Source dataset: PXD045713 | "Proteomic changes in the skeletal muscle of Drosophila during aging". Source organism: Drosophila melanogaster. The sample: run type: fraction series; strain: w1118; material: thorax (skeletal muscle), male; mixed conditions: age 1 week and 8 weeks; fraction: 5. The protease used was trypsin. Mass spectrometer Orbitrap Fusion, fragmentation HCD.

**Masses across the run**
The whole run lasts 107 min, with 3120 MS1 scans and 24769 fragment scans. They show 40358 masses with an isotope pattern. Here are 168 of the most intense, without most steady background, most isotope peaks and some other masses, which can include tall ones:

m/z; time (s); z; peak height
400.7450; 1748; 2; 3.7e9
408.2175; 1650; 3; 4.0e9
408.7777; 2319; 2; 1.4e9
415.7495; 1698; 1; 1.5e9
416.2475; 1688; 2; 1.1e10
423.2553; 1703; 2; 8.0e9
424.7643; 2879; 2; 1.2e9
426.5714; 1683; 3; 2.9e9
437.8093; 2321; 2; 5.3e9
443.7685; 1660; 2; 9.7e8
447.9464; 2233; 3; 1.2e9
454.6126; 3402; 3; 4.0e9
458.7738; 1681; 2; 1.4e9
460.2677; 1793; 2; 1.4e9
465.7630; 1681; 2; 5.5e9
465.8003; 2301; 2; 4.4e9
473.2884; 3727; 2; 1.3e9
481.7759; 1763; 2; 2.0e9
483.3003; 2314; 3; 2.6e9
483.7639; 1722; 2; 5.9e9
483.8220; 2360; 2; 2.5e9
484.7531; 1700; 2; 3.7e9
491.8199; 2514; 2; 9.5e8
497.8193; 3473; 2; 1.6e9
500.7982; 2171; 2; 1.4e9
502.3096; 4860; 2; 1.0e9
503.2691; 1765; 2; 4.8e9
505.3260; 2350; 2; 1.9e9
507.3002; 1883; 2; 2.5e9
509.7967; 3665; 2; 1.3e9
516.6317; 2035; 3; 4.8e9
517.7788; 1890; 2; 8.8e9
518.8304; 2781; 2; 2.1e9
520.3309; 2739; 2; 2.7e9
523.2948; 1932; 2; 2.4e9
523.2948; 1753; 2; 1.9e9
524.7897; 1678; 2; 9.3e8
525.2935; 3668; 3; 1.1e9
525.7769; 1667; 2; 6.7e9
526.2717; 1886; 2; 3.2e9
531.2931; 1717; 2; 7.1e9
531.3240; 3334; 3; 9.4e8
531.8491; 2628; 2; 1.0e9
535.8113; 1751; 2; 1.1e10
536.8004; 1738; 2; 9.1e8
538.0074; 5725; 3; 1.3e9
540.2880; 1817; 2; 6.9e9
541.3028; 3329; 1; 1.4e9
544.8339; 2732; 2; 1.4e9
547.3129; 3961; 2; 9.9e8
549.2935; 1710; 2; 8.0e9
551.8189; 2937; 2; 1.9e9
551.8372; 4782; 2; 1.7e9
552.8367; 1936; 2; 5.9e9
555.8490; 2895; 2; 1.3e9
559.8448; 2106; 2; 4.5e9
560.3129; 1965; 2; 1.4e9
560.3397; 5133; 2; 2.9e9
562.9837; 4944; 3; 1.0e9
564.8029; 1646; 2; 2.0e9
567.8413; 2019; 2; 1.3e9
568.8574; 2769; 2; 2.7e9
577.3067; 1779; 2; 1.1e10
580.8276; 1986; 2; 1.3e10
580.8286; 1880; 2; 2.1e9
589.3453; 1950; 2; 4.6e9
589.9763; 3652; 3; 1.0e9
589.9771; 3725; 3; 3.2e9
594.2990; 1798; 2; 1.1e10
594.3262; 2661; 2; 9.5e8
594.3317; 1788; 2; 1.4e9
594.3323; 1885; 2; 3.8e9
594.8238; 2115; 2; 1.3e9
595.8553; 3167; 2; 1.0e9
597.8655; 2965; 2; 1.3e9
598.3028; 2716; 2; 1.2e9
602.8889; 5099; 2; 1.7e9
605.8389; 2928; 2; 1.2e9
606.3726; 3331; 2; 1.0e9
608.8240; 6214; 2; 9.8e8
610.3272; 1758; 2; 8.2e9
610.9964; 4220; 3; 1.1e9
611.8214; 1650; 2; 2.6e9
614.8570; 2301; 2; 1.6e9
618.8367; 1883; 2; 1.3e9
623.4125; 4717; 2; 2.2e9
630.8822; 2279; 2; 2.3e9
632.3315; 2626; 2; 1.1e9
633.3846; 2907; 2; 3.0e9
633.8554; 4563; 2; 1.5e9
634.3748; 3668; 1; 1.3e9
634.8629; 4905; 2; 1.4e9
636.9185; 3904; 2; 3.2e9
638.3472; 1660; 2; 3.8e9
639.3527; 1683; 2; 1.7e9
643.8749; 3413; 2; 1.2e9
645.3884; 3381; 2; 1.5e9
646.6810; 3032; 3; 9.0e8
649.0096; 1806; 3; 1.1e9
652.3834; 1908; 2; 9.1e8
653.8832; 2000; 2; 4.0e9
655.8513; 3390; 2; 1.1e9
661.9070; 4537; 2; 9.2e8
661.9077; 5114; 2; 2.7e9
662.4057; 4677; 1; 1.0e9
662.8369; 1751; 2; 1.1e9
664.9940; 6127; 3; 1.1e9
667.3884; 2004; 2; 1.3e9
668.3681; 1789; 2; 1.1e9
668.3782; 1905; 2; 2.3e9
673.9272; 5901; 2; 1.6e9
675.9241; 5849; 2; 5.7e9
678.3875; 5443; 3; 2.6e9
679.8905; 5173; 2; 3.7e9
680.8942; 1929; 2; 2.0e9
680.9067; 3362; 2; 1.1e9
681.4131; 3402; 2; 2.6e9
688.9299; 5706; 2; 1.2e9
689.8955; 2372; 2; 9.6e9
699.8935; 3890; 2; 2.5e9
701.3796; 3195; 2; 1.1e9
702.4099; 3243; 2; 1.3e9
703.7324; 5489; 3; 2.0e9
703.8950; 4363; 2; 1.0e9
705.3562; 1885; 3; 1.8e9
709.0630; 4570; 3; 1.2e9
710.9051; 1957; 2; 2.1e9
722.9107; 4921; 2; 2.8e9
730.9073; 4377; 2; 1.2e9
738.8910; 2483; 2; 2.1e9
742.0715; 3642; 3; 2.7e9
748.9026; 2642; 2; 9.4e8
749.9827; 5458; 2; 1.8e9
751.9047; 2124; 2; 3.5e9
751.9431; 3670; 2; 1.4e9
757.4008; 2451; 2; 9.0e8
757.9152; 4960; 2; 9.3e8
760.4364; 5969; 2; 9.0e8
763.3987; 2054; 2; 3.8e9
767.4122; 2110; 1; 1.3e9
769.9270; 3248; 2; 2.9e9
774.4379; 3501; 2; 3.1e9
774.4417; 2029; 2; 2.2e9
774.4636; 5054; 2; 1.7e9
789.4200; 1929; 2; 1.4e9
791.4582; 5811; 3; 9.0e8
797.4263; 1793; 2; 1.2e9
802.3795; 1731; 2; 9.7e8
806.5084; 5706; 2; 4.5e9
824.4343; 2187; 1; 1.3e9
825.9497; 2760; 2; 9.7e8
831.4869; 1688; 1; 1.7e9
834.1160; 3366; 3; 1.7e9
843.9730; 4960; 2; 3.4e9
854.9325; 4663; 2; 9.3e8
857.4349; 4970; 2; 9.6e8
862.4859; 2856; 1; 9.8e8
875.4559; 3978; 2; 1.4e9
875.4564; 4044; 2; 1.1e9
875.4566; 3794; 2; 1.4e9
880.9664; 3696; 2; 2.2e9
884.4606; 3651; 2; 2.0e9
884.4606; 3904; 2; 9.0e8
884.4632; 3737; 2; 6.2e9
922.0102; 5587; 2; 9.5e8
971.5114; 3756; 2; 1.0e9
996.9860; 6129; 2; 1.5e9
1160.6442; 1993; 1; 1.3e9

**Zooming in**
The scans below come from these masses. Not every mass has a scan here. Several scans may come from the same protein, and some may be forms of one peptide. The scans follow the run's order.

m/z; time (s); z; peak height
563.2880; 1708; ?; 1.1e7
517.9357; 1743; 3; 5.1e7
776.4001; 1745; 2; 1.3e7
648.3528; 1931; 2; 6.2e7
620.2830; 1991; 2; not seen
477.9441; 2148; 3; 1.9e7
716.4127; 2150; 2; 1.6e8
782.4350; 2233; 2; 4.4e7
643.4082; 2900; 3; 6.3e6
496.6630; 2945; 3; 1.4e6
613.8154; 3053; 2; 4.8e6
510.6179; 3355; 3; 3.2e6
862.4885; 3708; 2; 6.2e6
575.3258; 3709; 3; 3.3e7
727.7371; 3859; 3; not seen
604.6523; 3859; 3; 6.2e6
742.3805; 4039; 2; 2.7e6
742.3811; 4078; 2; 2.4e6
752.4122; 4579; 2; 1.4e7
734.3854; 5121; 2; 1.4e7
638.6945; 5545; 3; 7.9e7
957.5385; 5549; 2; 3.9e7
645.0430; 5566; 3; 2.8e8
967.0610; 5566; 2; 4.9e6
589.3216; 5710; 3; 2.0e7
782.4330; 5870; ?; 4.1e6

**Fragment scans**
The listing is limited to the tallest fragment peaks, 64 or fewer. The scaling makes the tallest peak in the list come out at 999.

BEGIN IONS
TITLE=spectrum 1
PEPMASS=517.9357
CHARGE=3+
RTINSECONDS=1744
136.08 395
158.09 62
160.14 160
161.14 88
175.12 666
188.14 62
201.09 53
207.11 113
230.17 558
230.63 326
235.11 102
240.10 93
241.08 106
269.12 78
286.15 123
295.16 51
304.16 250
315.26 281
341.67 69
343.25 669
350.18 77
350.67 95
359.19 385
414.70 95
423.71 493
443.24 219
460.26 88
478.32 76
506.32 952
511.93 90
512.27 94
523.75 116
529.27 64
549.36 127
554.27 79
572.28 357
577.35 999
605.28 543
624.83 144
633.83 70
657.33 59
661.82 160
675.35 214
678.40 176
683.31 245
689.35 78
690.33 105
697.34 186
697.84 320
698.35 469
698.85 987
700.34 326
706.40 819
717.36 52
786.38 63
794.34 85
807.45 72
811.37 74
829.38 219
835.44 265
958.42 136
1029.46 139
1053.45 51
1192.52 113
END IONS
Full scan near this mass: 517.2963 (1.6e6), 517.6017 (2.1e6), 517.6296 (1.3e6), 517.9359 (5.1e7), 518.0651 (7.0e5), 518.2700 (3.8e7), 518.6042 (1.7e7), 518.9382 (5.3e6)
Putative peptide: [+229.1629]-IYAEEQERER
Reliability: 99%
From: Glutactin (Glt, P33438)
Assigned peaks:
  577.35 b3
  506.32 b2
  706.40 b4
  343.25 b1
  175.12 y1
  230.17 intact tag
  605.28 y9^2
  423.71 y6^2
  136.08 immonium Y
  359.19 y5^2
  572.28 y4-NH3
  700.34 y5-NH3
  230.63 y3^2
  315.26 a1
  835.44 b5
  304.16 y2
  443.24 y3-NH3
  829.38 y6-NH3
  678.40 a4
  624.83 b8^2
  1029.46 y8-NH3
  958.42 y7-NH3
  549.36 a3
  286.15 y2-H2O
  523.75 y8^2
  207.11 internal YA-CO
  1192.52 y9-NH3
  235.11 internal YA
  414.70 y6-H2O^2
  350.67 y5-NH3^2
  512.27 precursor-NH3^3
  511.93 precursor-H2O^3
  460.26 y3
  689.35 b9^2
  350.18 y5-H2O^2
  478.32 a2
  807.45 a5
  158.09 y1-NH3
  201.09 internal AE
  717.36 y5
  295.16 y4^2

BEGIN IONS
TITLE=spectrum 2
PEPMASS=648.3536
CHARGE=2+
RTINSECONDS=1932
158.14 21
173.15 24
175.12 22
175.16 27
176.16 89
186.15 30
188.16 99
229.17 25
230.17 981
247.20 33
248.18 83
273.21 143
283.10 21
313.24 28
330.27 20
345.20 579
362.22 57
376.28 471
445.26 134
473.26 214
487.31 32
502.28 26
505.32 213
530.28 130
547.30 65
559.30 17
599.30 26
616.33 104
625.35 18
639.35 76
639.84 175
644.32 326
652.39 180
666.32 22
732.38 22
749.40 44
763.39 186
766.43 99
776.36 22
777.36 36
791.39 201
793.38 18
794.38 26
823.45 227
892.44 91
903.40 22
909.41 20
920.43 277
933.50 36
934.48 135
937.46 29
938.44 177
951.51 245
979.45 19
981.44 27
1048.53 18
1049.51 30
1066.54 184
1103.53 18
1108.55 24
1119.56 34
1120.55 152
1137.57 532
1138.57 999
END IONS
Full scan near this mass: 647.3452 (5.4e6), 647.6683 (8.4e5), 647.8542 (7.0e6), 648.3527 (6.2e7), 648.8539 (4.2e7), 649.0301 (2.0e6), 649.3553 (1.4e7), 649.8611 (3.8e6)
Putative peptide: [+229.1629]-DQGNFEK[+229.1629]
Reliability: 99%
From: FACT complex subunit spt16 (dre4, Q8IRG6)
Assigned peaks:
  230.17 intact tag
  345.20 b1
  376.28 y1
  644.32 b4
  920.43 b6
  951.51 y6
  823.45 y5
  473.26 b2
  505.32 y2
  791.39 b5
  763.39 a5
  652.39 y3
  639.84 precursor-NH3^2
  934.48 y6-NH3
  445.26 a2
  530.28 b3
  616.33 a4
  766.43 y4
  892.44 a6
  639.35 precursor-H2O^2
  749.40 y4-NH3
  933.50 y6-H2O
  487.31 y2-H2O
  502.28 a3
  903.40 b6-NH3

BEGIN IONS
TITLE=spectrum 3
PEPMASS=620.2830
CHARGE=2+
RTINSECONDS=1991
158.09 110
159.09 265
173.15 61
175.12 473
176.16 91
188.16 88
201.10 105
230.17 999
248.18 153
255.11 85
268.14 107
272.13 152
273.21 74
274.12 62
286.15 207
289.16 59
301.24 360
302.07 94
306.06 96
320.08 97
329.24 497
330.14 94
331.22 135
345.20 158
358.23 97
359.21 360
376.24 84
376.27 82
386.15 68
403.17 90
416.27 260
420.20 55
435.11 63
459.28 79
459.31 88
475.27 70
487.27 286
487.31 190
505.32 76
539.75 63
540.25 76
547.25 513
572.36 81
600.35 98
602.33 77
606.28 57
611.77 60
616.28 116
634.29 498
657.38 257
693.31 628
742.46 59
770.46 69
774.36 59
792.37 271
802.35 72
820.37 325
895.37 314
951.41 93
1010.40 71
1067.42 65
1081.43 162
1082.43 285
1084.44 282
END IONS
Putative peptide: [+229.1629]-DSDSWMNR
Reliability: 99%
From: Eukaryotic translation initiation factor 4 gamma 2 (dNAT1, Q5KTT4)
Assigned peaks:
  230.17 intact tag
  693.31 y5
  547.25 b3
  634.29 b4
  175.12 y1
  820.37 b5
  895.37 y7
  792.37 a5
  159.09 immonium W
  345.20 b1
  272.13 y2-NH3
  616.28 b4-H2O
  158.09 y1-NH3
  951.41 b6
  403.17 y3-NH3
  802.35 b5-H2O
  611.77 precursor-NH3^2
  289.16 y2
  606.28 y4
  420.20 y3

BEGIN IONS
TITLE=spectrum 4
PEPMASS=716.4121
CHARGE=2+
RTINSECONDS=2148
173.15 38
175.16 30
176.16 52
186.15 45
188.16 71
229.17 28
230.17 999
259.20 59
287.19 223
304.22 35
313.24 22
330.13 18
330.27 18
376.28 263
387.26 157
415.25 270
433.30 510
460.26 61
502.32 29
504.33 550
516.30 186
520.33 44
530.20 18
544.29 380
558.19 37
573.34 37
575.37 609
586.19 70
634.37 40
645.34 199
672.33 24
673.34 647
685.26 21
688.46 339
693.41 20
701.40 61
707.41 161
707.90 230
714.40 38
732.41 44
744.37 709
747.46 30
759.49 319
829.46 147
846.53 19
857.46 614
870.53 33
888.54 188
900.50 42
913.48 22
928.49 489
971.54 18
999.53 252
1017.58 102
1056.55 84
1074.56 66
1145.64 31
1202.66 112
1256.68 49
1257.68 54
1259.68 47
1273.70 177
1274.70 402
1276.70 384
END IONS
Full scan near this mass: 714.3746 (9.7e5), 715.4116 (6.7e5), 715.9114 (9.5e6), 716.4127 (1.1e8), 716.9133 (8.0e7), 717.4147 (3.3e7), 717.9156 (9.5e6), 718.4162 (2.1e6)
Putative peptide: [+229.1629]-GQEEALAAGK[+229.1629]
Reliability: 99%
From: Phosphoglycerate mutase (Pglym78, A5XD83)
Assigned peaks:
  230.17 intact tag
  744.37 b5
  673.34 b4
  857.46 b6
  575.37 y4
  504.33 y3
  433.30 y2
  928.49 b7
  544.29 b3
  688.46 y5
  759.49 y6
  415.25 b2
  376.28 y1
  999.53 b8
  707.90 precursor-NH3^2
  287.19 b1
  645.34 a4
  888.54 y7
  516.30 a3
  707.41 precursor-H2O^2
  387.26 a2
  829.46 a6
  1017.58 y8
  1056.55 b9
  259.20 a1
  900.50 a7
  870.53 y7-H2O
  1145.64 y9
  330.13 internal EEA
  971.54 a8

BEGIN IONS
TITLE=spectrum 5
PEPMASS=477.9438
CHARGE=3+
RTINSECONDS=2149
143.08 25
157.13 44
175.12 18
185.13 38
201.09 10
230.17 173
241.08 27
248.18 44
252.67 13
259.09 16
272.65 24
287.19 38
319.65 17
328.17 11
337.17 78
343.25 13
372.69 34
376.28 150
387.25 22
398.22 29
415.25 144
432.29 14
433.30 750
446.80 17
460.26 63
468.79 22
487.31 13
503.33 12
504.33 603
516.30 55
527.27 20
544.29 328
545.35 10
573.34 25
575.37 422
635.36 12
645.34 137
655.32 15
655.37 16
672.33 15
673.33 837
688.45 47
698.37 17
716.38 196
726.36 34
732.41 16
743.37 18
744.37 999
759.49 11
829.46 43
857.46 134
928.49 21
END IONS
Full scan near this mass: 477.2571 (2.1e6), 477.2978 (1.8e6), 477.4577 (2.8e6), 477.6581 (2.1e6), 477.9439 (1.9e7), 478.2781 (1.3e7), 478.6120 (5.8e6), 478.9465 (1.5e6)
The same neutral mass as scan 4, at another charge and at about the same time. Recurring here: that scan's b6, b7, y1, y2, y3, y4, y5 and y6.
Putative peptide: [+229.1629]-GQEEALAAGK[+229.1629]
Reliability: 99%
From: Phosphoglycerate mutase (Pglym78, A5XD83)
Assigned peaks:
  744.37 b5
  673.33 b4
  433.30 y2
  504.33 y3
  575.37 y4
  544.29 b3
  716.38 a5
  230.17 intact tag
  376.28 y1
  415.25 b2
  645.34 a4
  857.46 b6
  516.30 a3
  688.45 y5
  157.13 internal AL-CO
  829.46 a6
  287.19 b1
  185.13 internal AL
  726.36 b5-H2O
  398.22 b2-NH3
  241.08 internal EE-H2O
  143.08 internal AA
  387.25 a2
  928.49 b7
  527.27 b3-NH3
  259.09 internal EE
  655.32 b4-H2O
  487.31 y3-NH3
  252.67 y3^2
  759.49 y6
  201.09 internal EA

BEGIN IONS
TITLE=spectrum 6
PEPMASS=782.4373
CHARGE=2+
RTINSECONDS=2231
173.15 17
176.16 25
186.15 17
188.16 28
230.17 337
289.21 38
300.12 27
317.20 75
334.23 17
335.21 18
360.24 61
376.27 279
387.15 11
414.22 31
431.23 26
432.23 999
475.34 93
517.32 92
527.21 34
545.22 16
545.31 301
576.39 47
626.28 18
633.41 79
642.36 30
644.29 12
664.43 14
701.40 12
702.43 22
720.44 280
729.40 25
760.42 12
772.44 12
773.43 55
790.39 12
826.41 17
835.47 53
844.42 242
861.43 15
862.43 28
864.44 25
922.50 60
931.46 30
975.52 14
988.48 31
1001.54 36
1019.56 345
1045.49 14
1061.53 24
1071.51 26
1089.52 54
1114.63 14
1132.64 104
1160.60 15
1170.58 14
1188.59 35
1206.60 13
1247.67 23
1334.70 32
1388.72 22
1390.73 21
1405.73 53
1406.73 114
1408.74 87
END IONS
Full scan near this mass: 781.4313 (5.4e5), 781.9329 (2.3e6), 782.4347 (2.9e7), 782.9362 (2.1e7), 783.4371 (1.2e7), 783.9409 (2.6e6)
Putative peptide: [+229.1629]-SDLPSDSGTVK[+229.1629]
Reliability: 99%
From: Well-rounded, isoform B (wrd, Q8IN89)
Assigned peaks:
  432.23 b2
  1019.56 y8
  230.17 intact tag
  545.31 b3
  720.44 y5
  376.27 y1
  844.42 b6
  1132.64 y9
  475.34 y2
  517.32 a3
  633.41 y4
  317.20 b1
  922.50 y7
  773.43 precursor-H2O^2
  1089.52 b9
  835.47 y6
  576.39 y3
  289.21 a1
  1001.54 y8-H2O
  1188.59 b10
  988.48 b8
  414.22 b2-H2O
  931.46 b7
  642.36 b4
  300.12 internal PSD
  1071.51 b9-H2O
  729.40 b5
  1061.53 a9
  1247.67 y10
  702.43 y5-H2O
  826.41 b6-H2O
  545.22 internal PSDSGT
  1160.60 a10
  1114.63 y9-H2O
  1170.58 b10-H2O
  701.40 a5
  387.15 internal PSDS

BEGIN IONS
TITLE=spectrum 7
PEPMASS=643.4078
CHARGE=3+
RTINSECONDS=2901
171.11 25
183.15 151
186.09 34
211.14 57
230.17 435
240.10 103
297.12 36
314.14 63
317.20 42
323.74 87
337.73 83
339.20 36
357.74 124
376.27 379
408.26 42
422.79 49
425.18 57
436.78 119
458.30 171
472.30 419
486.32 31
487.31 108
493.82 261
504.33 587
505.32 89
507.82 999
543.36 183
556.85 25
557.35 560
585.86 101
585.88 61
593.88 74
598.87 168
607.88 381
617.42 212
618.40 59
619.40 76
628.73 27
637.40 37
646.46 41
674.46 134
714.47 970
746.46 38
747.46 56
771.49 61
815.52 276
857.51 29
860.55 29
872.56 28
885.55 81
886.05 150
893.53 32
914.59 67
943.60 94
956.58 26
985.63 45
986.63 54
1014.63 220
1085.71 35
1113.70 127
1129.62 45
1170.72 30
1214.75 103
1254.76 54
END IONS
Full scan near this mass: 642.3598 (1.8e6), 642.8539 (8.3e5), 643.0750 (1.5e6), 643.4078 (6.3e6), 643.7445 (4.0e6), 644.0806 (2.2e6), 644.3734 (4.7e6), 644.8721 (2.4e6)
Putative peptide: [+229.1629]-SK[+229.1629]PTAAVTPIQK[+229.1629]
Reliability: 99%
From: JIL-1 anchoring and stabilizing protein, isoform A (Jasper, Q9VAA9)
Assigned peaks:
  507.82 b6^2
  714.47 y4
  504.33 y2
  557.35 b7^2
  230.17 intact tag
  472.30 b5^2
  607.88 b8^2
  376.27 y1
  815.52 y5
  1014.63 b6
  617.42 y3
  598.87 b8-H2O^2
  183.15 internal PI-CO
  674.46 b2
  1113.70 b7
  357.74 y4^2
  436.78 b4^2
  487.31 y2-NH3
  1214.75 b8
  943.60 b5
  337.73 b2^2
  914.59 y6
  211.14 internal PI
  1254.76 y10
  986.63 a6
  985.63 y7
  408.26 y5^2
  317.20 b1
  646.46 a2
  637.40 precursor-H2O^3
  339.20 internal PIQ
  1085.71 a7
  486.32 y2-H2O
  872.56 b4
  171.11 internal AV

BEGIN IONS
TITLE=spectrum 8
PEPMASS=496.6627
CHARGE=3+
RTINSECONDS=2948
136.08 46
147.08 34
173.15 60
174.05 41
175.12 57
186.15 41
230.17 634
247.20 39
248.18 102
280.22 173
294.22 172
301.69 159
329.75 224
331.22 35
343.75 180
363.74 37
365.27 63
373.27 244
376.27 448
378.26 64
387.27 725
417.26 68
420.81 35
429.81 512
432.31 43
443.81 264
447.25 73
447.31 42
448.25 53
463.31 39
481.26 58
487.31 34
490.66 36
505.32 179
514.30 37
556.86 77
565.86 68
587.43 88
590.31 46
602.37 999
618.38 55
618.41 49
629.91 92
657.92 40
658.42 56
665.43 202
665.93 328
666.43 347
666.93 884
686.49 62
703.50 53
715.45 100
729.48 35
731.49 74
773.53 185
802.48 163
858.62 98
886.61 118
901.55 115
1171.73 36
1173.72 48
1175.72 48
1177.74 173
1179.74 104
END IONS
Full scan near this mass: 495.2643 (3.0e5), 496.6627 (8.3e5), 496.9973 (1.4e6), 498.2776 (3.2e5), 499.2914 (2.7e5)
Putative peptide: [+229.1629]-K[+229.1629]VSLPEK[+229.1629]
Reliability: 99%
From: Small ribosomal subunit protein uS7m (mRpS7, Q9VKX4)
Assigned peaks:
  602.37 y3
  387.27 b3^2
  230.17 intact tag
  376.27 y1
  443.81 b4^2
  773.53 b3
  343.75 b2^2
  505.32 y2
  294.22 b1^2
  802.48 y5
  301.69 y3^2
  886.61 b4
  901.55 y6
  715.45 y4
  858.62 a4
  587.43 b1
  556.86 b6^2
  378.26 b3-H2O^2
  686.49 b2
  490.66 precursor-H2O^3
  487.31 y2-H2O

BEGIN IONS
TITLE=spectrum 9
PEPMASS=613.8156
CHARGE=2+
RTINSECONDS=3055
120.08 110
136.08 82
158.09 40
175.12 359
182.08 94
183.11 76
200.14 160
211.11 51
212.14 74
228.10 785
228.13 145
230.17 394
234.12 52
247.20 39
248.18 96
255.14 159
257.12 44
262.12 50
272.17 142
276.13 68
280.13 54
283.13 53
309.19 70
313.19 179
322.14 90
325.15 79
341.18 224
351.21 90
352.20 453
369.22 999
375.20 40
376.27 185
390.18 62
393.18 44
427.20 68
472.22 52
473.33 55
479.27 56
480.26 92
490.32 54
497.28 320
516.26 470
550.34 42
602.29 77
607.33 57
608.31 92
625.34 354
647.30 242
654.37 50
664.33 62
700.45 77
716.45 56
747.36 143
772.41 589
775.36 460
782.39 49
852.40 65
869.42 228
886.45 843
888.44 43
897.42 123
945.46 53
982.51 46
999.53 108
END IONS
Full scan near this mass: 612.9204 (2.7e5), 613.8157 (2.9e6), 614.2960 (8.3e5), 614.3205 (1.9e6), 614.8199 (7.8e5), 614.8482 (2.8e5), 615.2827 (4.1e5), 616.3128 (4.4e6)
Putative peptide: [+42.0106]-ANLNFQQPPR
Reliability: 99%
From: Regulator of gene activity (Rga, Q94547)
Assigned peaks:
  369.22 y3
  886.45 y7
  228.10 b2
  772.41 y6
  352.20 y3-NH3
  175.12 y1
  625.34 y5
  497.28 y4
  869.42 y7-NH3
  341.18 b3
  313.19 a3
  200.14 internal NL-CO
  255.14 y2-NH3
  228.13 internal NL
  272.17 y2
  120.08 immonium F
  999.53 y8
  608.31 y5-NH3
  480.26 y4-NH3
  351.21 y3-H2O
  602.29 b5
  276.13 internal FQ
  390.18 internal NFQ
  479.27 y4-H2O
  234.12 internal NF-CO
  262.12 internal NF
  982.51 y8-NH3
  257.12 internal QQ
  375.20 internal LNF
  158.09 y1-NH3

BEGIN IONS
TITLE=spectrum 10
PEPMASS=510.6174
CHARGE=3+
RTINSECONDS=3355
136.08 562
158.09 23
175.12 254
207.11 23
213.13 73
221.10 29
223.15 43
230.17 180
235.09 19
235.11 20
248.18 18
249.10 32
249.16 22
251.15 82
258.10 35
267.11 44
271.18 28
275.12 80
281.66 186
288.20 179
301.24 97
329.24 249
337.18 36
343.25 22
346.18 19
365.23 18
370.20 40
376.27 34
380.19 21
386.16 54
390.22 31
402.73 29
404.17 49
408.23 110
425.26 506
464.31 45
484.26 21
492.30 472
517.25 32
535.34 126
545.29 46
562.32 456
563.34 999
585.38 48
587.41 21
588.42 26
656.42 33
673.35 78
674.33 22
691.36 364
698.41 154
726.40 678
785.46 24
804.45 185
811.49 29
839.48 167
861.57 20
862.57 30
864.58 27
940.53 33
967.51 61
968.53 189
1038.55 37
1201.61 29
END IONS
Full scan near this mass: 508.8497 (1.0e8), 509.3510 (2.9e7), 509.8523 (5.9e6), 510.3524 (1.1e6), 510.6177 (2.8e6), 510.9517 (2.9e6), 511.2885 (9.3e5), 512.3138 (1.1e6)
Putative peptide: [+229.1629]-VYAYLEHHLR
Reliability: 99%
From: RH51491p (CG9511, Q6NR65)
Assigned peaks:
  563.34 b3
  726.40 b4
  136.08 immonium Y
  425.26 y3
  492.30 b2
  562.32 y4
  691.36 y5
  175.12 y1
  329.24 b1
  968.53 b6
  281.66 y4^2
  804.45 y6
  230.17 intact tag
  288.20 y2
  839.48 b5
  698.41 a4
  535.34 a3
  408.23 y3-NH3
  301.24 a1
  251.15 internal HL
  275.12 internal HH
  673.35 y5-H2O
  213.13 y3^2
  967.51 y7
  386.16 internal EHH-H2O
  404.17 internal EHH
  545.29 y4-NH3
  464.31 a2
  267.11 internal EH
  223.15 internal HL-CO
  1038.55 y8
  337.18 y5-H2O^2
  940.53 a6
  249.10 internal EH-H2O
  517.25 internal LEHH
  811.49 a5
  1201.61 y9
  402.73 y6^2
  271.18 y2-NH3
  158.09 y1-NH3
  207.11 internal YA-CO
  674.33 y5-NH3
  484.26 y7^2
  380.19 internal LEH
  235.11 internal YA
  346.18 y5^2

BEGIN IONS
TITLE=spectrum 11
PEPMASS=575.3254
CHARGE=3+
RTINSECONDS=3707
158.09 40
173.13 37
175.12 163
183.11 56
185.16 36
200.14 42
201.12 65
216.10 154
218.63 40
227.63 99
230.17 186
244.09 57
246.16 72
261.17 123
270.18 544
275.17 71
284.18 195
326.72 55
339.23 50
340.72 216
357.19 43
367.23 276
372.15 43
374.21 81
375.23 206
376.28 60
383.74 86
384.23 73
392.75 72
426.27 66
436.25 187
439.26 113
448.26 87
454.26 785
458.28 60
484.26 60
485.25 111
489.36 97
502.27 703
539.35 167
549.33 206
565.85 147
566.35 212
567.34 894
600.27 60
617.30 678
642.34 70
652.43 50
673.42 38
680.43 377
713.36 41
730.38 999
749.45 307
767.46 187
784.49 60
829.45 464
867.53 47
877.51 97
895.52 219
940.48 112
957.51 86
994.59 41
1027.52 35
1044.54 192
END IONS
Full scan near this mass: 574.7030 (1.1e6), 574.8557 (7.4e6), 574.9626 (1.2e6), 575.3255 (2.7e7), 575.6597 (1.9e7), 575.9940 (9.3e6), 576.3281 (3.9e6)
Putative peptide: [+229.1629]-HSILSQVLDQQAR
Reliability: 99%
From: GEO07442p1 (PDCD-5, Q9VUZ8)
Assigned peaks:
  730.38 y6
  567.34 b3
  454.26 b2
  502.27 y4
  617.30 y5
  829.45 y7
  680.43 b4
  749.45 b5-H2O
  367.23 b1
  895.52 b6
  340.72 b4^2
  375.23 b5-H2O^2
  549.33 b3-H2O
  284.18 b3^2
  1044.54 y9
  436.25 b2-H2O
  767.46 b5
  230.17 intact tag
  539.35 a3
  175.12 y1
  216.10 internal SQ
  439.26 b6-H2O^2
  940.48 y8-NH3
  485.25 y4-NH3
  227.63 b2^2
  877.51 b6-H2O
  448.26 b6^2
  957.51 y8
  374.21 y3
  384.23 b5^2
  246.16 y2
  275.17 b3-H2O^2
  426.27 a2
  201.12 internal SI
  600.27 y5-NH3
  484.26 y4-H2O
  244.09 internal DQ
  183.11 internal SI-H2O
  652.43 a4
  339.23 a1
  867.53 a6
  357.19 y3-NH3
  372.15 internal DQQ
  713.36 y6-NH3
  994.59 b7
  158.09 y1-NH3
  218.63 b2-H2O^2
  173.13 internal SI-CO
  1027.52 y9-NH3

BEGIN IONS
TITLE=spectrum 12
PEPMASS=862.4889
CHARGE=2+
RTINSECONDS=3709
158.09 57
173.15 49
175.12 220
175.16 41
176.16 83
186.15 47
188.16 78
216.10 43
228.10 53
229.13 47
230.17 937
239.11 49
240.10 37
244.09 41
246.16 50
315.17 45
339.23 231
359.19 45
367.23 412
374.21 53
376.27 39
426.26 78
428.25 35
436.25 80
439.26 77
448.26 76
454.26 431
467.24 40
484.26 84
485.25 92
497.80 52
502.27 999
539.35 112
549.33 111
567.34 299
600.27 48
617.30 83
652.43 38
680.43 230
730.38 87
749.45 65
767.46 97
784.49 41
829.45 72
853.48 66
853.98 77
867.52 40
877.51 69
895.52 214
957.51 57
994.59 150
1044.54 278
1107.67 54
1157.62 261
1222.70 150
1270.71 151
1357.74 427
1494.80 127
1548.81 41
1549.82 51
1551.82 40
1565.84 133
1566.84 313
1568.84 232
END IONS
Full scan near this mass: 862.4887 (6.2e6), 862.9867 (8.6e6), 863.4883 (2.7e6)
Same neutral mass as scan 11, in a different charge state and at about the same time. Recurring here: that scan's y2, y3, y4, y5, y6, y7, y8 and y9.
Putative peptide: [+229.1629]-HSILSQVLDQQAR
Reliability: 99%
From: GEO07442p1 (PDCD-5, Q9VUZ8)
Assigned peaks:
  502.27 y4
  230.17 intact tag
  454.26 b2
  1357.74 y12
  367.23 b1
  567.34 b3
  1044.54 y9
  1157.62 y10
  339.23 a1
  680.43 b4
  175.12 y1
  895.52 b6
  1270.71 y11
  1222.70 b9
  994.59 b7
  539.35 a3
  549.33 b3-H2O
  767.46 b5
  485.25 y4-NH3
  730.38 y6
  484.26 y4-H2O
  617.30 y5
  436.25 b2-H2O
  426.26 a2
  439.26 b6-H2O^2
  853.98 precursor-NH3^2
  448.26 b6^2
  829.45 y7
  877.51 b6-H2O
  853.48 precursor-H2O^2
  749.45 b5-H2O
  957.51 y8
  158.09 y1-NH3
  1107.67 b8
  374.21 y3
  497.80 b7^2
  246.16 y2
  600.27 y5-NH3
  229.13 y2-NH3
  315.17 internal SQV
  216.10 internal SQ
  244.09 internal DQ
  867.52 a6
  652.43 a4
  428.25 internal LSQV

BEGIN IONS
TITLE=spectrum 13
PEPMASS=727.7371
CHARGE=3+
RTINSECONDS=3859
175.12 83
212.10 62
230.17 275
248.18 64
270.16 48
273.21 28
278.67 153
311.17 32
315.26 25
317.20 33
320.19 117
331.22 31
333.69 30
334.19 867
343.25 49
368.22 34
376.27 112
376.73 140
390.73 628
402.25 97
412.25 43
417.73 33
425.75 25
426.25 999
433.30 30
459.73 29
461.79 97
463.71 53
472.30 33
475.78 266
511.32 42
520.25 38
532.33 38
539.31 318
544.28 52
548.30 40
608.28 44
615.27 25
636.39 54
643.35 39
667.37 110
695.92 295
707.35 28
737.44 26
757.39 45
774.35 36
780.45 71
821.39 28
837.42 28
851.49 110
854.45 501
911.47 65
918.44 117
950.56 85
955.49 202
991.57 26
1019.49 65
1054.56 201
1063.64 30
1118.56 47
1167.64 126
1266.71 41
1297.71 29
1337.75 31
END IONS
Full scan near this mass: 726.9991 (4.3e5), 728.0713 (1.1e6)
Putative peptide: [+229.1629]-TAHQLAVLVTPNVSQAM[+15.9949]R
Reliability: 99%
From: glycogenin glucosyltransferase (Gyg, A0A0B4LFW5)
Assigned peaks:
  426.25 b6^2
  334.19 b4^2
  390.73 b5^2
  854.45 y8-CH4SO
  539.31 b3
  230.17 intact tag
  475.78 b7^2
  955.49 y9-CH4SO
  1054.56 y10-CH4SO
  1167.64 y11-CH4SO
  918.44 y8
  851.49 b6
  667.37 b4
  402.25 b2
  950.56 b7
  175.12 y1
  780.45 b5
  1019.49 y9
  212.10 internal PN
  544.28 y5-CH4SO
  270.16 b3^2
  1118.56 y10
  757.39 y7-CH4SO
  608.28 y5
  412.25 internal QLAV
  511.32 a3
  1266.71 y12-CH4SO
  548.30 y15^3
  643.35 y6-CH4SO
  532.33 b8^2
  417.73 b6-NH3^2
  311.17 internal PNV
  1337.75 y13-CH4SO
  331.22 b1
  1063.64 b8
  459.73 y8^2
  707.35 y6
  821.39 y7

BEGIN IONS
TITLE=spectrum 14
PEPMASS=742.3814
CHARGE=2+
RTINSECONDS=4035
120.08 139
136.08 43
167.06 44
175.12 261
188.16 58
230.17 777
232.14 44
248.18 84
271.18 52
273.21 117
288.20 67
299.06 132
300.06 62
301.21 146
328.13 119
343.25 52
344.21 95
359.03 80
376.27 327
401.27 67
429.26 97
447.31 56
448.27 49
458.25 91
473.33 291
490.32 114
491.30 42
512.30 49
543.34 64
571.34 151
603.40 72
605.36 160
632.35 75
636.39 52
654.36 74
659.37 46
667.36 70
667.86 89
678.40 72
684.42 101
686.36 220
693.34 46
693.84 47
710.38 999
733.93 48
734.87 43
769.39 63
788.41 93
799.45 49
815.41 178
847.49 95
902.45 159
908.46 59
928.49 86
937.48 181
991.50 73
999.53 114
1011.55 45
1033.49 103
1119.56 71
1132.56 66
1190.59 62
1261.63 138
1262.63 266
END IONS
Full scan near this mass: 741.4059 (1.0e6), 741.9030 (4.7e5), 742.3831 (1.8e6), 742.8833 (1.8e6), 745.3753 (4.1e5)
Putative peptide: [+229.1629]-AQM[+15.9949]FENMVIR
Reliability: 90%
From: GEO07442p1 (PDCD-5, Q9VUZ8)
Assigned peaks:
  710.38 precursor-CH4SO^2
  230.17 intact tag
  175.12 y1
  902.45 b6-CH4SO
  301.21 b1
  120.08 immonium F
  273.21 a1
  1033.49 b7-CH4SO
  429.26 b2
  788.41 b5-CH4SO
  632.35 y5
  991.50 y8-CH4SO
  1119.56 y9-CH4SO
  288.20 y2
  401.27 a2
  1132.56 b8-CH4SO
  908.46 y7
  271.18 y2-NH3
  512.30 b3-CH4SO
  659.37 b4-CH4SO

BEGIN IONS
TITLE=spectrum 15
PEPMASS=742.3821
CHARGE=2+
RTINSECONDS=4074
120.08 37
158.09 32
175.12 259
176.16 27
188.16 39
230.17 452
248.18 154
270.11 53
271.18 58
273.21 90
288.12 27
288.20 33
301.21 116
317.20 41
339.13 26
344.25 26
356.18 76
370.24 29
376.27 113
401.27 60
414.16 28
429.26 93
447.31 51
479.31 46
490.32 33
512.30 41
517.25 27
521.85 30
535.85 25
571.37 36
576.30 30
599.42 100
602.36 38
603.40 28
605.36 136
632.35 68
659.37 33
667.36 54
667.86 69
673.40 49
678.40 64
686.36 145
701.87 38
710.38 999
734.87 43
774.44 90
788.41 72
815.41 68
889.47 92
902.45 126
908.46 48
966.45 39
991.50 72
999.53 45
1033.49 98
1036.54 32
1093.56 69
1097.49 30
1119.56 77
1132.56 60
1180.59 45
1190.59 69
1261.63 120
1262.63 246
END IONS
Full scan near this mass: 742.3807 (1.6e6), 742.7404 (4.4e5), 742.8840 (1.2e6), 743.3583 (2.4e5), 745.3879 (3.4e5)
Same precursor as scan 14. Recurring here: scan 14's b1, b2, y1, y2, y5 and y7.
Putative peptide: [+229.1629]-AQM[+15.9949]FENMVIR
Reliability: 99%
From: GEO07442p1 (PDCD-5, Q9VUZ8)
Assigned peaks:
  710.38 precursor-CH4SO^2
  230.17 intact tag
  175.12 y1
  902.45 b6-CH4SO
  301.21 b1
  1033.49 b7-CH4SO
  429.26 b2
  273.21 a1
  1119.56 y9-CH4SO
  991.50 y8-CH4SO
  788.41 b5-CH4SO
  632.35 y5
  401.27 a2
  1132.56 b8-CH4SO
  271.18 y2-NH3
  908.46 y7
  512.30 b3-CH4SO
  966.45 b6
  120.08 immonium F
  288.20 y2
  659.37 b4-CH4SO
  158.09 y1-NH3
  576.30 b3
  1097.49 b7
  370.24 y3-NH3

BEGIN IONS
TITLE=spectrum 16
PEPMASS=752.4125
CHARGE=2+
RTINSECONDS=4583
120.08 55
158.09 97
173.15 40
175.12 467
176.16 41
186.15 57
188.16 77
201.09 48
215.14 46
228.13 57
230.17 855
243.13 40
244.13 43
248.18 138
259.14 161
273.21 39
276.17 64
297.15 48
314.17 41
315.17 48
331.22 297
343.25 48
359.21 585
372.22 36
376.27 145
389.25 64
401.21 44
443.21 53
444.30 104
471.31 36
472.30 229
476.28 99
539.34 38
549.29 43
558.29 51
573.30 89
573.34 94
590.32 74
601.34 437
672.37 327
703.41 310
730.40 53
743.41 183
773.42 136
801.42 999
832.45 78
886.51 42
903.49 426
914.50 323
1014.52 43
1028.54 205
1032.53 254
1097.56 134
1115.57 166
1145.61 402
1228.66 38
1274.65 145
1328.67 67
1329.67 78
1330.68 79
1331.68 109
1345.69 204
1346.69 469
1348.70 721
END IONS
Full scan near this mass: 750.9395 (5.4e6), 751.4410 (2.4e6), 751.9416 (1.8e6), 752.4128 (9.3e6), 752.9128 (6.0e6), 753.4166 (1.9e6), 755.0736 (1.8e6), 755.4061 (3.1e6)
Putative peptide: [+229.1629]-ELEAEINSLTR
Reliability: 99%
From: valine--tRNA ligase (ValRS-m, Q9VSR7)
Assigned peaks:
  801.42 b5
  230.17 intact tag
  359.21 b1
  175.12 y1
  601.34 b3
  903.49 y8
  1145.61 y10
  672.37 b4
  914.50 b6
  703.41 y6
  331.22 a1
  1032.53 y9
  472.30 b2
  1028.54 b7
  743.41 precursor-H2O^2
  1115.57 b8
  259.14 y2-NH3
  773.42 a5
  1097.56 b8-H2O
  444.30 a2
  476.28 y4
  158.09 y1-NH3
  573.34 a3
  573.30 y5-NH3
  832.45 y7
  590.32 y5
  389.25 y3
  276.17 y2
  228.13 internal IN
  443.21 internal LEAE
  297.15 internal INS-H2O
  201.09 internal EA
  315.17 internal INS
  215.14 internal LT
  1014.52 y9-H2O
  886.51 a6
  314.17 internal LEA
  243.13 internal LE
  1228.66 b9
  372.22 y3-NH3

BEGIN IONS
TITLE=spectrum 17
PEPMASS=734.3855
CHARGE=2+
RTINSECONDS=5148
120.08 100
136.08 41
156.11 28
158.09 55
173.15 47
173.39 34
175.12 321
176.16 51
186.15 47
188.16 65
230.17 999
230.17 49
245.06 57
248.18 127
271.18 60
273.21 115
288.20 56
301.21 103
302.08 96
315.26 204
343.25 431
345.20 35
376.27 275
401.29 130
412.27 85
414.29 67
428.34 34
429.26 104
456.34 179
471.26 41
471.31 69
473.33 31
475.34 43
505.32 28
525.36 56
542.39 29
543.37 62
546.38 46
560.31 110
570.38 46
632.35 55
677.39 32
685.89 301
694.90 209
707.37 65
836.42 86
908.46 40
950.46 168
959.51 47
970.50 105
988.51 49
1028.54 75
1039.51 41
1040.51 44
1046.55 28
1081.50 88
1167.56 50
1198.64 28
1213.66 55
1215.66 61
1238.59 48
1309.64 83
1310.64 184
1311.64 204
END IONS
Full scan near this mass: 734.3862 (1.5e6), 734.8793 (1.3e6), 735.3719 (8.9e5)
Against scan 14, the neutral mass is about 15.99 Da lighter. The peaks in common include scan 14's b1, b2, y1, y2, y5 and y7.
Putative peptide: [+229.1629]-AQMFENMVIR
Reliability: 99%
From: GEO07442p1 (PDCD-5, Q9VUZ8)
Assigned peaks:
  230.17 intact tag
  175.12 y1
  950.46 b6
  273.21 a1
  560.31 b3
  429.26 b2
  301.21 b1
  120.08 immonium F
  1081.50 b7
  836.42 b5
  707.37 b4
  271.18 y2-NH3
  288.20 y2
  632.35 y5
  158.09 y1-NH3
  1167.56 y9
  1040.51 y8 iso1
  1039.51 y8
  908.46 y7

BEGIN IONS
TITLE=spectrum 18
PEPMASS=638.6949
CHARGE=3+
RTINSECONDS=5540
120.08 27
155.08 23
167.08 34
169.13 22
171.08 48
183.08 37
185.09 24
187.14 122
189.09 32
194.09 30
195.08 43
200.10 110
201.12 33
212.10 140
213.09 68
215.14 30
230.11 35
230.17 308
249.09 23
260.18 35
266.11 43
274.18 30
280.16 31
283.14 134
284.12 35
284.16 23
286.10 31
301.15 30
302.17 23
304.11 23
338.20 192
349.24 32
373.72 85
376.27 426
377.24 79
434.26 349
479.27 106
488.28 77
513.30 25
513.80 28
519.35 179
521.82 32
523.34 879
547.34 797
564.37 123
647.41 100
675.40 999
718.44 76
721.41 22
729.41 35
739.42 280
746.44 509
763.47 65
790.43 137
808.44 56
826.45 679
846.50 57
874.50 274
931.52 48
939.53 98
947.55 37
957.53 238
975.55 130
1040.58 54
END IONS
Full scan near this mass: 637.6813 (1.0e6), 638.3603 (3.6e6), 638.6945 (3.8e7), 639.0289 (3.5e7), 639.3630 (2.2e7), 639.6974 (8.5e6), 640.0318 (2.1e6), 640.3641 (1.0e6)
Putative peptide: [+229.1629]-FGIQAQTISTDFK[+229.1629]
Reliability: 99%
From: Proteasome subunit beta type-3 (Prosbeta3, Q9XYN7)
Assigned peaks:
  675.40 b4
  523.34 y2
  547.34 b3
  826.45 y5
  746.44 b5
  376.27 y1
  434.26 b2
  230.17 intact tag
  739.42 y4
  874.50 b6
  957.53 b7-H2O
  519.35 a3
  212.10 internal QT-H2O
  283.14 internal AQT-H2O
  975.55 b7
  187.14 internal TI-CO
  200.10 internal QA
  647.41 a4
  939.53 y6
  377.24 b1
  718.44 a5
  846.50 a6
  808.44 y5-H2O
  1040.58 y7
  171.08 internal ST-H2O
  947.55 a7
  230.11 internal QT
  729.41 b5-NH3
  201.12 internal IS
  349.24 a1
  189.09 internal ST
  286.10 internal STD-H2O
  215.14 internal TI
  301.15 internal AQT
  120.08 immonium F
  304.11 internal STD
  302.17 internal TIS
  284.16 internal TIS-H2O
  721.41 y4-H2O

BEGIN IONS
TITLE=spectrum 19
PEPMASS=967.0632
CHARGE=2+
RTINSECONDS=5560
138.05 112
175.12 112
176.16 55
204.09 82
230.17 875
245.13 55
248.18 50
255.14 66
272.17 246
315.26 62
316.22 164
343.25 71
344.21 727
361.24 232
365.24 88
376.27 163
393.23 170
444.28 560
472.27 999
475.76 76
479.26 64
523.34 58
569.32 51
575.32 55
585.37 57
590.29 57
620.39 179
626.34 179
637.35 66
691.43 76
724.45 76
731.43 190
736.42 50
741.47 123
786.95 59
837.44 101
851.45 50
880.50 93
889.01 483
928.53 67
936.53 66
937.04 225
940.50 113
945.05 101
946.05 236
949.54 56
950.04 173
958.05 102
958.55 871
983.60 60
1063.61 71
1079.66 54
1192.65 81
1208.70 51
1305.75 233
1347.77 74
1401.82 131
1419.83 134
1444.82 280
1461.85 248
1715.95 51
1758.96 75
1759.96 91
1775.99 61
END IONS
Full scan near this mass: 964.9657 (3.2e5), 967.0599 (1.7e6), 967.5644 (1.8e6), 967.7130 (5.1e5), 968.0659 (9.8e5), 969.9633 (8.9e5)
Putative peptide: [+229.1629]-NQPGPNLLETVLRPR
Reliability: 99%
From: FI06453p (CT35755, A1ZAI8)
Assigned peaks:
  472.27 b2
  230.17 intact tag
  958.55 precursor-NH3^2
  344.21 b1
  444.28 a2
  1444.82 y13-NH3
  1461.85 y13
  272.17 y2
  731.43 y13^2
  626.34 b4
  316.22 a1
  741.47 y6
  175.12 y1
  958.05 precursor-H2O^2
  837.44 b6
  1192.65 b9
  724.45 y6-NH3
  1347.77 y12-NH3
  1063.61 b8
  255.14 y2-NH3
  479.26 internal PGPNL
  983.60 y8
  786.95 y14-NH3^2
  523.34 y4-H2O
  1079.66 y9-NH3
  569.32 b3

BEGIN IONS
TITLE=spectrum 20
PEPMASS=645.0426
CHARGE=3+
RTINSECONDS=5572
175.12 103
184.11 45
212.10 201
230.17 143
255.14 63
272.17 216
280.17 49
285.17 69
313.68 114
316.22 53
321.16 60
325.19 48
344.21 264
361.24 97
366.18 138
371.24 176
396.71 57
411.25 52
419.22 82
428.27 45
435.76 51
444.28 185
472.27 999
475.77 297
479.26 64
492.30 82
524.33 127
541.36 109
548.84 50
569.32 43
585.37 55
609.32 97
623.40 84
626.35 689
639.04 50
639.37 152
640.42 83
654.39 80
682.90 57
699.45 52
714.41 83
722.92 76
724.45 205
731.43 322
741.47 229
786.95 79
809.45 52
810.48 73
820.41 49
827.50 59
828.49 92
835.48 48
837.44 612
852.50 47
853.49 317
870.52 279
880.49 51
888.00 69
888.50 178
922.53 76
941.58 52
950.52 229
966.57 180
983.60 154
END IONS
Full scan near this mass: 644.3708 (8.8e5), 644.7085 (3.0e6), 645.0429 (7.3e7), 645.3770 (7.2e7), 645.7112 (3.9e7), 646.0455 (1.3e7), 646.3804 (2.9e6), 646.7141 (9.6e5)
Same neutral mass as scan 19, in a different charge state and at about the same time. Shared peaks include that scan's b3, b4, b6, y1, y2, y6, y8 and y13^2.
Putative peptide: [+229.1629]-NQPGPNLLETVLRPR
Reliability: 99%
From: FI06453p (CT35755, A1ZAI8)
Assigned peaks:
  472.27 b2
  626.35 b4
  837.44 b6
  731.43 y13^2
  853.49 y7-NH3
  870.52 y7
  344.21 b1
  950.52 b7
  741.47 y6
  272.17 y2
  724.45 y6-NH3
  212.10 internal PN
  444.28 a2
  966.57 y8-NH3
  371.24 y6^2
  983.60 y8
  639.37 precursor-NH3^3
  230.17 intact tag
  366.18 internal PGPN
  524.33 y4-NH3
  541.36 y4
  175.12 y1
  609.32 b4-NH3
  623.40 y5-NH3
  640.42 y5
  492.30 y8^2
  654.39 y11^2
  786.95 y14-NH3^2
  922.53 a7
  722.92 y13-NH3^2
  479.26 internal PGPNL
  255.14 y2-NH3
  682.90 y12^2
  316.22 a1
  411.25 y3-NH3
  809.45 a6
  435.76 y7^2
  639.04 precursor-H2O^3
  548.84 y9^2
  820.41 b6-NH3
  325.19 internal PNL
  852.50 y7-H2O
  184.11 internal PN-CO
  428.27 y3
  569.32 b3

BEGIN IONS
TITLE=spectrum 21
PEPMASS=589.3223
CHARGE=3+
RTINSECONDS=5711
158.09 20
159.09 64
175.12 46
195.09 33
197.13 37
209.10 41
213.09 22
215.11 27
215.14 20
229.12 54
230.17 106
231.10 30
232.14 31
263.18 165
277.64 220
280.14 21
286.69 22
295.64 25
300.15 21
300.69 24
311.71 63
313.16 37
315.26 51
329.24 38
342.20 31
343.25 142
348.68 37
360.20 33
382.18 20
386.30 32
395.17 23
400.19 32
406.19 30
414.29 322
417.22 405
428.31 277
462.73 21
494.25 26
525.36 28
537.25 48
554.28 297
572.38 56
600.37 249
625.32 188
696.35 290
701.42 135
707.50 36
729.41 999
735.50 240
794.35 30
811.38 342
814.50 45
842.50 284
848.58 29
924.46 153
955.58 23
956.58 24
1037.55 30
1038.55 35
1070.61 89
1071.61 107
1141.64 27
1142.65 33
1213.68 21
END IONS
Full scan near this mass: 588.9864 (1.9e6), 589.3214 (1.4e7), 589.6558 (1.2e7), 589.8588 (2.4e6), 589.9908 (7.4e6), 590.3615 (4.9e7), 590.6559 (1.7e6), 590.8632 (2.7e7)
Putative peptide: [+229.1629]-LAWEILDAAHGQGR
Reliability: 99%
From: Small ribosomal subunit protein uS7m (mRpS7, Q9VKX4)
Assigned peaks:
  729.41 b4
  417.22 y4
  811.38 y8
  414.29 b2
  554.28 y5
  696.35 y7
  842.50 b5
  600.37 b3
  277.64 y5^2
  625.32 y6
  924.46 y9
  343.25 b1
  701.42 a4
  1071.61 b7 iso1
  230.17 intact tag
  1070.61 b7
  159.09 immonium W
  572.38 a3
  229.12 internal LD
  315.26 a1
  537.25 y5-NH3
  175.12 y1
  814.50 a5
  209.10 internal AH
  313.16 y6^2
  348.68 y7^2
  1038.55 y10 iso1
  1142.65 b8 iso1
  360.20 y3
  195.09 internal HG
  386.30 a2
  400.19 y4-NH3
  232.14 y2
  342.20 internal ILD
  1037.55 y10
  794.35 y8-NH3
  406.19 y8^2
  215.11 y2-NH3
  1141.64 b8
  956.58 b6 iso1
  395.17 internal DAAH
  955.58 b6
  280.14 internal AAH
  462.73 y9^2
  300.15 internal LDA
  158.09 y1-NH3

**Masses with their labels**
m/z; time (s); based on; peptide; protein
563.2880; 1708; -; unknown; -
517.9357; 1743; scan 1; [+229.1629]-IYAEEQERER; Glt
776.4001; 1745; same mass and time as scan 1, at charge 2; [+229.1629]-IYAEEQERER; Glt
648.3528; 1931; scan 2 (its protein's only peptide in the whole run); [+229.1629]-DQGNFEK[+229.1629]; dre4 (rests on one peptide)
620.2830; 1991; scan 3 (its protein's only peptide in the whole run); [+229.1629]-DSDSWMNR; dNAT1 (rests on one peptide)
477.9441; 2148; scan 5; [+229.1629]-GQEEALAAGK[+229.1629]; Pglym78
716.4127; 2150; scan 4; [+229.1629]-GQEEALAAGK[+229.1629]; Pglym78
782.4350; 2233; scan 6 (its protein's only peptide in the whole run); [+229.1629]-SDLPSDSGTVK[+229.1629]; wrd (rests on one peptide)
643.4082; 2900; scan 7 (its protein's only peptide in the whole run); [+229.1629]-SK[+229.1629]PTAAVTPIQK[+229.1629]; Jasper (rests on one peptide)
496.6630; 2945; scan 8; [+229.1629]-K[+229.1629]VSLPEK[+229.1629]; mRpS7
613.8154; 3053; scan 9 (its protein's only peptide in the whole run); [+42.0106]-ANLNFQQPPR; Rga (rests on one peptide)
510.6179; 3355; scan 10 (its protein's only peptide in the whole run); [+229.1629]-VYAYLEHHLR; RH51491p (Q6NR65) (rests on one peptide)
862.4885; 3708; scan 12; [+229.1629]-HSILSQVLDQQAR; PDCD-5
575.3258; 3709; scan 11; [+229.1629]-HSILSQVLDQQAR; PDCD-5
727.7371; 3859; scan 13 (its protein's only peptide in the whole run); [+229.1629]-TAHQLAVLVTPNVSQAM[+15.9949]R; Gyg (rests on one peptide)
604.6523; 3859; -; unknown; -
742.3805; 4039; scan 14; [+229.1629]-AQM[+15.9949]FENMVIR; PDCD-5
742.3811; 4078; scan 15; [+229.1629]-AQM[+15.9949]FENMVIR; PDCD-5
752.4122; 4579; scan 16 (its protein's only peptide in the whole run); [+229.1629]-ELEAEINSLTR; ValRS-m (rests on one peptide)
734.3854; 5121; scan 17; [+229.1629]-AQMFENMVIR; PDCD-5
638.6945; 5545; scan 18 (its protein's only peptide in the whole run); [+229.1629]-FGIQAQTISTDFK[+229.1629]; Prosbeta3 (rests on one peptide)
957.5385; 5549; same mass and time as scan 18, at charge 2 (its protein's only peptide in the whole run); [+229.1629]-FGIQAQTISTDFK[+229.1629]; Prosbeta3 (rests on one peptide)
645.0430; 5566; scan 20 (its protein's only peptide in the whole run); [+229.1629]-NQPGPNLLETVLRPR; FI06453p (A1ZAI8) (rests on one peptide)
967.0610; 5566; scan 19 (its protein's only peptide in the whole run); [+229.1629]-NQPGPNLLETVLRPR; FI06453p (A1ZAI8) (rests on one peptide)
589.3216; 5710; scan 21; [+229.1629]-LAWEILDAAHGQGR; mRpS7
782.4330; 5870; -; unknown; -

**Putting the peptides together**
- Scans 8 and 21: 2 peptides of Small ribosomal subunit protein uS7m (mRpS7, Q9VKX4). These scans cover residues 174-194 of its 218 residues.
- Scans 11, 12, 14, 15 and 17: 2 peptides of GEO07442p1 (PDCD-5, Q9VUZ8). These scans cover residues 45-57 and 71-80 of its 133 residues.